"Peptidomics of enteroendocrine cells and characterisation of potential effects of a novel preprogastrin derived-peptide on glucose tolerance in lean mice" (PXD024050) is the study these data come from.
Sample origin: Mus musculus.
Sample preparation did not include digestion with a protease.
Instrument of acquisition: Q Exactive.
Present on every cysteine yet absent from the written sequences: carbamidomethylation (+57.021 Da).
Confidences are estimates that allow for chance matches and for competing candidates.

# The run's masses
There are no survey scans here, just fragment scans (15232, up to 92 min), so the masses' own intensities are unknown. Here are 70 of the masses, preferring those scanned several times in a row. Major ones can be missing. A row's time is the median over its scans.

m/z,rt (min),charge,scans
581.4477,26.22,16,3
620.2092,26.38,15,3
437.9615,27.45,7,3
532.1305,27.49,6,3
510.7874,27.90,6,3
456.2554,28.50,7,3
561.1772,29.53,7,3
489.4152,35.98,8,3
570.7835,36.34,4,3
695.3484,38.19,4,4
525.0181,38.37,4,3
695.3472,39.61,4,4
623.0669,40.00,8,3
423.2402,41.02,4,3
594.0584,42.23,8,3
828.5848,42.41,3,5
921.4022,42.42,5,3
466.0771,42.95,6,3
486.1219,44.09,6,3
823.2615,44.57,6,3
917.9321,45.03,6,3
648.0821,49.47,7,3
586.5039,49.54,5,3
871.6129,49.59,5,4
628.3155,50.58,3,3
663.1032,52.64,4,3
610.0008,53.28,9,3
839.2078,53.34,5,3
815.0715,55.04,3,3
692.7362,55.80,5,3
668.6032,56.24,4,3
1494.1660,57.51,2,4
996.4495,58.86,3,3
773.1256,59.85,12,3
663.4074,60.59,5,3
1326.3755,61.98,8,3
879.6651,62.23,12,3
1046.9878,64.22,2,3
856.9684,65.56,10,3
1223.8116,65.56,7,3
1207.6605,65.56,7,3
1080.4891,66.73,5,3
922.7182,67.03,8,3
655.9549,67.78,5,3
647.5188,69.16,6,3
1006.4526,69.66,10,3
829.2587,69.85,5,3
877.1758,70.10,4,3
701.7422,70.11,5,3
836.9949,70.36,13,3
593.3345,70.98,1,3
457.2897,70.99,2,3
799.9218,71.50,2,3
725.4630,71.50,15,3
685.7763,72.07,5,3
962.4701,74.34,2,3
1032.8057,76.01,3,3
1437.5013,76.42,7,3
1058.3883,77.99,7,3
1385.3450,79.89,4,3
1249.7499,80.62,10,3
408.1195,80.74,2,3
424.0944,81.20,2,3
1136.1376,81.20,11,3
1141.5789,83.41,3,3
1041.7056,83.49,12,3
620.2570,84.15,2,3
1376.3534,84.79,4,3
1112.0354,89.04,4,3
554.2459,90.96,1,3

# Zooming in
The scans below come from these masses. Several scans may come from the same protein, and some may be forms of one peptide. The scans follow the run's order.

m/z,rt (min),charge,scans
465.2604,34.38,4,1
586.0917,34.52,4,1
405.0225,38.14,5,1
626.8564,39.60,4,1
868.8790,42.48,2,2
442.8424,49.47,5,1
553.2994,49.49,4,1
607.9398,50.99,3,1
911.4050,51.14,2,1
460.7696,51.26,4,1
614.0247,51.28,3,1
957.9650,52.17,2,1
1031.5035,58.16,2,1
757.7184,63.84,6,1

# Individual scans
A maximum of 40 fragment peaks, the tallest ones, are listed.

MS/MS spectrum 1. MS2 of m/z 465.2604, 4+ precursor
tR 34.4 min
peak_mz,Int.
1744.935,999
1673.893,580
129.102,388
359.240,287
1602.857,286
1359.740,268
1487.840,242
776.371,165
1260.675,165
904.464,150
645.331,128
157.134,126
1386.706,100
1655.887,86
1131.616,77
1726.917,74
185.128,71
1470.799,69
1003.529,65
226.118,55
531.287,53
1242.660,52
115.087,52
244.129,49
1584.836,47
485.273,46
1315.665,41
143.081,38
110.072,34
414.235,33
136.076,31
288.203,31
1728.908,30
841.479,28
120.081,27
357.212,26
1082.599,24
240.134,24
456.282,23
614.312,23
Proposed peptide: IAADKVEKVKMNGDLRA (99%)
Fragment ions: 115.087 int AA-CO, 143.081 int AA, 157.134 a2, 185.128 b2, 244.129 int DK, 357.212 int KVE, 359.240 y3, 414.235 int ADKV, 456.282 int VEKV, 531.287 y5, 645.331 y6, 776.371 y7, 904.464 y8, 1003.529 y9, 1242.660 y11-H2O, 1260.675 y11, 1359.740 y12, 1470.799 y13-NH3, 1487.840 y13, 1584.836 y14-H2O, 1602.857 y14, 1655.887 y15-H2O, 1673.893 y15, 1726.917 y16-H2O, 1744.935 y16

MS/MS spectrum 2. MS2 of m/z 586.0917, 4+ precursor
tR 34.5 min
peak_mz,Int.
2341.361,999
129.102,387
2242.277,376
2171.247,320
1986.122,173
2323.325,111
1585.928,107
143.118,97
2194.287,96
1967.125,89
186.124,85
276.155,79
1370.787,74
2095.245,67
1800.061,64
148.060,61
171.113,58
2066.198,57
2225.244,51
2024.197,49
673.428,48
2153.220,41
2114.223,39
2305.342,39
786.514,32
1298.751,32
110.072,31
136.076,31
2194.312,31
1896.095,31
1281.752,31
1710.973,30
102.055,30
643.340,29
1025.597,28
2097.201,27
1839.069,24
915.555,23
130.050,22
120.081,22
Proposed peptide: VAGKGETLSKAQKQELGKLVKE (99%)
Fragment ions: 102.055 Imm-E, 130.050 y1-H2O, 143.118 a2, 148.060 y1, 171.113 b2, 186.124 int GK, 276.155 y2, 643.340 b7, 673.428 y6, 786.514 y7, 915.555 y8, 1025.597 y9-H2O, 1281.752 y11-H2O, 1298.751 b13, 1370.787 y12, 1585.928 y14, 1800.061 y16, 1967.125 b19, 1986.122 y18, 2066.198 b20, 2097.201 y19-NH3, 2114.223 y19, 2153.220 y20-H2O, 2171.247 y20, 2194.287 b21, 2225.244 y21-NH3, 2242.277 y21

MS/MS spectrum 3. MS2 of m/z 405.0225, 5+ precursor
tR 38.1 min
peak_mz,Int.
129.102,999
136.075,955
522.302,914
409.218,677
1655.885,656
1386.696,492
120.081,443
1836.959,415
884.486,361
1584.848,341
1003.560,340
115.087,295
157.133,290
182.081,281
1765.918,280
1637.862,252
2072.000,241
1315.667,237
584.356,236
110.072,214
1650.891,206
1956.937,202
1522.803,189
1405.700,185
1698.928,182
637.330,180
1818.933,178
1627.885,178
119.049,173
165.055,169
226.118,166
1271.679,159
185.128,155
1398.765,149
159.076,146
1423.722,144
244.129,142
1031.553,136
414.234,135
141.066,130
Compared with scan 1, this peptide measures about 163.06 Da heavier. Shared peaks include scan 1's b2. Shifted by that mass: scan 1's y3 to 522.302 (y4 here), y11 to 1423.722 (y12 here), y12 to 1522.803 (y13 here), y13 to 1650.891 (y14 here), y14 to 1765.918 (y15 here).
Proposed peptide: IAADKVEKVKMNGDLRAY (99%)
Fragment ions: 136.075 Imm-Y, 157.133 a2, 182.081 y1, 185.128 b2, 244.129 int DK, 409.218 y3, 414.234 int ADKV, 522.302 y4, 637.330 y5, 1423.722 y12, 1522.803 y13, 1650.891 y14, 1765.918 y15, 1818.933 y16-H2O, 1836.959 y16

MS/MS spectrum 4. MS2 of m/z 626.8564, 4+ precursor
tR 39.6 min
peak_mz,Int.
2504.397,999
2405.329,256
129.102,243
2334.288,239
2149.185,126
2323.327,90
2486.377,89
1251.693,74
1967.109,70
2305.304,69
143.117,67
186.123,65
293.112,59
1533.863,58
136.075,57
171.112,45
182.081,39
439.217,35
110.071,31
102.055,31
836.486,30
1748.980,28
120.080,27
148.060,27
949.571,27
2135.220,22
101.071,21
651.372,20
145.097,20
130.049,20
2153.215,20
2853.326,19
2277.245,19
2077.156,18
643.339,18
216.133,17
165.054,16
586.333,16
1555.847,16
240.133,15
Relative to scan 2, the neutral mass is about 163.06 Da heavier. The peaks in common include scan 2's b2, b7 and b19. Shifted by that mass: scan 2's y2 to 439.217 (y3 here), y6 to 836.486 (y7 here), y7 to 949.571 (y8 here), y12 to 1533.863 (y13 here), y14 to 1748.980 (y15 here).
Proposed peptide: VAGKGETLSKAQKQELGKLVKEY (99%)
Fragment ions: 101.071 Imm-Q, 102.055 Imm-E, 136.075 Imm-Y, 143.117 a2, 171.112 b2, 182.081 y1, 186.123 int GK, 216.133 int SK, 293.112 y2-H2O, 439.217 y3, 643.339 b7, 651.372 y5, 836.486 y7, 949.571 y8, 1533.863 y13, 1555.847 b15, 1748.980 y15, 1967.109 b19, 2149.185 y19, 2277.245 y20, 2305.304 b22-H2O, 2323.327 b22, 2334.288 y21, 2405.329 y22, 2504.397 parent

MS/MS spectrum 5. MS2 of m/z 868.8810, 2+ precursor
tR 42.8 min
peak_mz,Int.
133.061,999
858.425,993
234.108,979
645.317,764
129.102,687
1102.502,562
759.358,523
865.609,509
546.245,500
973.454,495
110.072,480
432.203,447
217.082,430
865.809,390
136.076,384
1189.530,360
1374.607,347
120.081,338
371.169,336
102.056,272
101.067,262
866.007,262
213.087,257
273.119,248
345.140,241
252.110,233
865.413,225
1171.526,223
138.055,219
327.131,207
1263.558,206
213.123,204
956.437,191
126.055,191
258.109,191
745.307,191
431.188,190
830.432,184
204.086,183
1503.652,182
Proposed peptide: FFHNVNVDESGQETN (99%)
Fragment ions: 102.056 Imm-E, 110.072 Imm-H, 120.081 Imm-F, 133.061 y1, 217.082 y2-NH3, 234.108 y2, 252.110 int HN, 258.109 int QE, 273.119 int SGQ, 345.140 y3-H2O, 432.203 b3, 546.245 b4, 645.317 b5, 759.358 b6, 830.432 a7, 858.425 b7, 956.437 b8-NH3, 973.454 b8, 1102.502 b9, 1171.526 b10-H2O, 1189.530 b10, 1374.607 b12, 1503.652 b13

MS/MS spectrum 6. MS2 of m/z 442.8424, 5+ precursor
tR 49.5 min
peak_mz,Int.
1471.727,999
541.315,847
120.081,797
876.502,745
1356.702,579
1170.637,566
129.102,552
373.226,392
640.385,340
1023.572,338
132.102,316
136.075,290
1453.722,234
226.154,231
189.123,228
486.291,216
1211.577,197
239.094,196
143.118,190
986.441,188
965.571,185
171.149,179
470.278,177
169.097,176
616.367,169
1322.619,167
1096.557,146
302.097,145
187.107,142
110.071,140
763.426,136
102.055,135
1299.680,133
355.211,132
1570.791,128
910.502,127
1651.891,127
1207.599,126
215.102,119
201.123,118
Proposed peptide: KMIPAVVDGEFFPRHPKEL (99%)
Fragment ions: 102.055 Imm-E, 110.071 Imm-H, 120.081 Imm-F, 132.102 y1, 169.097 int PA, 187.107 int VD-CO, 215.102 int VD, 226.154 int PK, 302.097 int DGE, 355.211 b3-H2O, 373.226 b3, 470.278 b4, 486.291 y4, 541.315 b5, 616.367 int PRHPK, 640.385 b6, 876.502 y7, 1023.572 y8, 1170.637 y9, 1299.680 y10, 1356.702 y11, 1453.722 y12-H2O, 1471.727 y12, 1570.791 y13

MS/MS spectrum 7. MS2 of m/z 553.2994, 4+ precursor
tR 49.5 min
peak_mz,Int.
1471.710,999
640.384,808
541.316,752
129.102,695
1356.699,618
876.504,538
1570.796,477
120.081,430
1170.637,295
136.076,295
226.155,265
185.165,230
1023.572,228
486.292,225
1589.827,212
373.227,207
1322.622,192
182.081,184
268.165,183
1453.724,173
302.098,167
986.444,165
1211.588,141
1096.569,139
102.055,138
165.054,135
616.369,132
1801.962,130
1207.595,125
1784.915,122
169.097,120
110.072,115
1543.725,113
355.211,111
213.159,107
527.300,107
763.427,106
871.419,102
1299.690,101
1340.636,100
The same neutral mass as scan 6, at another charge and at about the same time. Shared peaks include that scan's b6, y4, y7, y8, y9, y10, y11 and y13.
Proposed peptide: KMIPAVVDGEFFPRHPKEL (99%)
Fragment ions: 102.055 Imm-E, 110.072 Imm-H, 120.081 Imm-F, 169.097 int PA, 226.155 int PK, 268.165 int PAV, 302.098 int DGE, 373.227 b3, 486.292 y4, 541.316 b5, 616.369 int PRHPK, 640.384 b6, 876.504 y7, 1023.572 y8, 1170.637 y9, 1299.690 y10, 1356.699 y11, 1453.724 y12-H2O, 1570.796 y13

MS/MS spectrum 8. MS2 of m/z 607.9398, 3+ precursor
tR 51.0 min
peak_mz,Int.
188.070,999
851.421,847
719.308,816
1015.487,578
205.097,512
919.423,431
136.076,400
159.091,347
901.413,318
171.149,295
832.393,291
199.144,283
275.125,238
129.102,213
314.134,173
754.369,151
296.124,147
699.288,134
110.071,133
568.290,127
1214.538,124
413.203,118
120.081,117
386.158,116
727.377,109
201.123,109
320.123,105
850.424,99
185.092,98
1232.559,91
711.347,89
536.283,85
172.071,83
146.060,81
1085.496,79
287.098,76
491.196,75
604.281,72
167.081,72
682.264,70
Proposed peptide: HHESLDISPSEVNGDW (98%)
Fragment ions: 110.071 Imm-H, 159.091 Imm-W, 167.081 int SP-H2O, 172.071 int NG, 185.092 int SP, 201.123 int SL, 205.097 y1, 275.125 b2, 287.098 int NGD, 296.124 int PSE-H2O, 314.134 int PSE, 320.123 y2, 386.158 b3-H2O, 413.203 int DISP, 491.196 b4, 604.281 b5, 719.308 b6, 832.393 b7, 901.413 b8-H2O, 919.423 b8, 1085.496 b10-H2O, 1214.538 b11-H2O, 1232.559 b11

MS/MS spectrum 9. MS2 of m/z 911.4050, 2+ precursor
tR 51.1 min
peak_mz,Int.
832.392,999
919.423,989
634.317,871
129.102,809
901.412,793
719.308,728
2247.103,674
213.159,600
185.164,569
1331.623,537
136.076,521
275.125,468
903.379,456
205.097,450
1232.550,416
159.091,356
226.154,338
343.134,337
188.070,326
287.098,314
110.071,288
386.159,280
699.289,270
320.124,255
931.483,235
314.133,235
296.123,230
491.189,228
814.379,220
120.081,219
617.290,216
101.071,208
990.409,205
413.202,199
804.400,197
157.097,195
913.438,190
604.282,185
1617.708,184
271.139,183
The same neutral mass as scan 8, at another charge and at about the same time. Recurring here: that scan's b2, b5, b6, b7, b8, b11, y1 and y2.
Proposed peptide: HHESLDISPSEVNGDW (98%)
Fragment ions: 110.071 Imm-H, 159.091 Imm-W, 205.097 y1, 271.139 int VNG, 275.125 b2, 287.098 int NGD, 296.123 int PSE-H2O, 314.133 int PSE, 320.124 y2, 386.159 b3-H2O, 413.202 int DISP, 491.189 y4, 604.282 b5, 719.308 b6, 804.400 a7, 814.379 b7-H2O, 832.392 b7, 901.412 b8-H2O, 903.379 y8, 919.423 b8, 990.409 y9, 1232.550 b11, 1331.623 b12, 1617.708 b15

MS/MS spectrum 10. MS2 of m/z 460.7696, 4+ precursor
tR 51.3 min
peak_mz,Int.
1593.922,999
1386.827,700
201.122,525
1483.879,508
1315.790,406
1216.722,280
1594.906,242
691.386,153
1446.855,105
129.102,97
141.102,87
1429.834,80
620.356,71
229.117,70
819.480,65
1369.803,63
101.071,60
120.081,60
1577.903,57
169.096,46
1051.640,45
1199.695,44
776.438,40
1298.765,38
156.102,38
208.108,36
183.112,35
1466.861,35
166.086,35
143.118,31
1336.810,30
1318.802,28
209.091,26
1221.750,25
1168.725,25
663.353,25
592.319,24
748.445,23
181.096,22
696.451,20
Proposed peptide: DIQPAVGRALKAGRLQF (99%)
Fragment ions: 101.071 Imm-Q, 120.081 Imm-F, 141.102 int PA-CO, 166.086 y1, 169.096 int PA, 201.122 a2, 229.117 b2, 691.386 y6, 819.480 y7, 1199.695 y11-NH3, 1216.722 y11, 1298.765 y12-NH3, 1315.790 y12, 1369.803 y13-NH3, 1386.827 y13, 1466.861 y14-NH3, 1483.879 y14, 1594.906 y15-NH3

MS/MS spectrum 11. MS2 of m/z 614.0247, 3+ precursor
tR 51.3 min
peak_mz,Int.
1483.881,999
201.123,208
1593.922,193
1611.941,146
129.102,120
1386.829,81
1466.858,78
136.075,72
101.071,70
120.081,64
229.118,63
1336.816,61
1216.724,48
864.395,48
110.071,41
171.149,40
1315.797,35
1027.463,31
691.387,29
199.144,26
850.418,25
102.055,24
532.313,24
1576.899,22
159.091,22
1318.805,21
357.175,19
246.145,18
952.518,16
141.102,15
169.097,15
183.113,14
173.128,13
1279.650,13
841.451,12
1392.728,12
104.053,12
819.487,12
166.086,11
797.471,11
Same neutral mass as scan 10, in a different charge state and at about the same time. Shared peaks include scan 10's b2, y1, y6, y7, y11, y12, y13 and y14.
Proposed peptide: DIQPAVGRALKAGRLQF (99%)
Fragment ions: 101.071 Imm-Q, 120.081 Imm-F, 141.102 int PA-CO, 166.086 y1, 169.097 int PA, 201.123 a2, 229.118 b2, 357.175 b3, 691.387 y6, 819.487 y7, 1216.724 y11, 1315.797 y12, 1386.829 y13, 1466.858 y14-NH3, 1483.881 y14, 1611.941 y15

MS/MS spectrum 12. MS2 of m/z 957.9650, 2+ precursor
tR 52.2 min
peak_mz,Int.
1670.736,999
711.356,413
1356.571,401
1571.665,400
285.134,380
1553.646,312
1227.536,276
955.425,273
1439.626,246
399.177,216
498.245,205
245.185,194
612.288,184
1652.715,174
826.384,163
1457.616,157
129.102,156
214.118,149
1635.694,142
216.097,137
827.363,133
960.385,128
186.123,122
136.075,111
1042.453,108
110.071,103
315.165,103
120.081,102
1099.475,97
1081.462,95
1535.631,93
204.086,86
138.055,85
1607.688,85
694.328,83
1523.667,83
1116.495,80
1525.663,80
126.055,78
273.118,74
Proposed peptide: FHNVNVDESGQETNVIL (99%)
Fragment ions: 110.071 Imm-H, 120.081 Imm-F, 186.123 int NV-CO, 214.118 int NV, 216.097 int TN, 245.185 y2, 273.118 int SGQ, 285.134 b2, 315.165 int TNV, 399.177 b3, 498.245 b4, 612.288 b5, 694.328 b6-NH3, 711.356 b6, 826.384 b7, 827.363 b15-NH3^2, 955.425 b8, 1042.453 b9, 1081.462 b10-H2O, 1099.475 b10, 1227.536 b11, 1356.571 b12, 1439.626 b13-H2O, 1457.616 b13, 1553.646 b14-H2O, 1571.665 b14, 1652.715 b15-H2O, 1670.736 b15

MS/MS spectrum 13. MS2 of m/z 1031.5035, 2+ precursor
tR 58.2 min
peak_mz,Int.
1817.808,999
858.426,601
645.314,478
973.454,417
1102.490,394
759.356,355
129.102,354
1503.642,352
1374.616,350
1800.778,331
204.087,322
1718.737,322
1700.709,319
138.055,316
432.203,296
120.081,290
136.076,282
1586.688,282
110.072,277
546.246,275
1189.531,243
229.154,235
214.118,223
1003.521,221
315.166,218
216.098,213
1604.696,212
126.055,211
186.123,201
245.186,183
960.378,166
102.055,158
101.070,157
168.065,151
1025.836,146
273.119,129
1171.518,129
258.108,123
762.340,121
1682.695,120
Against scan 12, the neutral mass is about 147.08 Da heavier. Recurring here: that scan's y2. Shifted by that mass: scan 12's b2 to 432.203 (b3 here), b3 to 546.246 (b4 here), b4 to 645.314 (b5 here), b5 to 759.356 (b6 here), b6 to 858.426 (b7 here).
Proposed peptide: FFHNVNVDESGQETNVIL (90%)
Fragment ions: 101.070 Imm-Q, 102.055 Imm-E, 110.072 Imm-H, 120.081 Imm-F, 186.123 int NV-CO, 214.118 int NV, 216.098 int TN, 245.186 y2, 258.108 int QE, 273.119 int SGQ, 315.166 int TNV, 432.203 b3, 546.246 b4, 645.314 b5, 759.356 b6, 858.426 b7, 973.454 b8, 1102.490 b9, 1171.518 b10-H2O, 1189.531 b10, 1374.616 b12, 1503.642 b13, 1586.688 b14-H2O, 1604.696 b14, 1718.737 b15, 1800.778 b16-NH3, 1817.808 b16

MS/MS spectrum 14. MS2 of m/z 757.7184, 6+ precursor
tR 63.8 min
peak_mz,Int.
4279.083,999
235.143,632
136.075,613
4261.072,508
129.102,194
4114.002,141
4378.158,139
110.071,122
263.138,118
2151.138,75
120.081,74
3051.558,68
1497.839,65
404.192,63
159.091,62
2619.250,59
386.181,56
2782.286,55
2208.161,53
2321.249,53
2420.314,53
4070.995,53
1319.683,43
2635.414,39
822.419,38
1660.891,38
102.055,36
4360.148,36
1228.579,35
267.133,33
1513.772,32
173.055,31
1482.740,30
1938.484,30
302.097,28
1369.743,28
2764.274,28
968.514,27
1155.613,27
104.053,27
Proposed peptide: unidentified

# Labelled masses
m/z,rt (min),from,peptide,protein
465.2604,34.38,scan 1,IAADKVEKVKMNGDLRA,RIKEN cDNA 5430402E10 gene (Q9D3N5)
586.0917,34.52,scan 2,VAGKGETLSKAQKQELGKLVKE,RIKEN cDNA 5430402E10 gene (Q9D3N5)
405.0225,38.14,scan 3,IAADKVEKVKMNGDLRAY,RIKEN cDNA 5430402E10 gene (Q9D3N5)
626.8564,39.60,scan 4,VAGKGETLSKAQKQELGKLVKEY,RIKEN cDNA 5430402E10 gene (Q9D3N5)
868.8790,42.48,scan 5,FFHNVNVDESGQETN,RIKEN cDNA 5430402E10 gene (Q9D3N5)
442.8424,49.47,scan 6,KMIPAVVDGEFFPRHPKEL,Ces2c
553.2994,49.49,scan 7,KMIPAVVDGEFFPRHPKEL,Ces2c
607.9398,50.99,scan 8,HHESLDISPSEVNGDW,RIKEN cDNA 5430402E10 gene (Q9D3N5)
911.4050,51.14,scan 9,HHESLDISPSEVNGDW,RIKEN cDNA 5430402E10 gene (Q9D3N5)
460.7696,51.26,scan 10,DIQPAVGRALKAGRLQF,Ces2c
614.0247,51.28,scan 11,DIQPAVGRALKAGRLQF,Ces2c
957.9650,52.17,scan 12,FHNVNVDESGQETNVIL,RIKEN cDNA 5430402E10 gene (Q9D3N5)
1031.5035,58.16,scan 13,FFHNVNVDESGQETNVIL,RIKEN cDNA 5430402E10 gene (Q9D3N5)
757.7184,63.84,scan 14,not assigned,-

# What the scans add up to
- Scans 1, 2, 3, 4, 5, 8, 9, 12 and 13: 8 peptides of RIKEN cDNA 5430402E10 gene (5430402E10Rik, Q9D3N5). These scans cover residues 17-32, 37-54 and 115-155 of its 173 residues.
- Scans 6, 7, 10 and 11: 2 peptides of Acylcarnitine hydrolase (Ces2c, Q91WG0). These scans cover residues 310-328 and 523-539 of its 561 residues.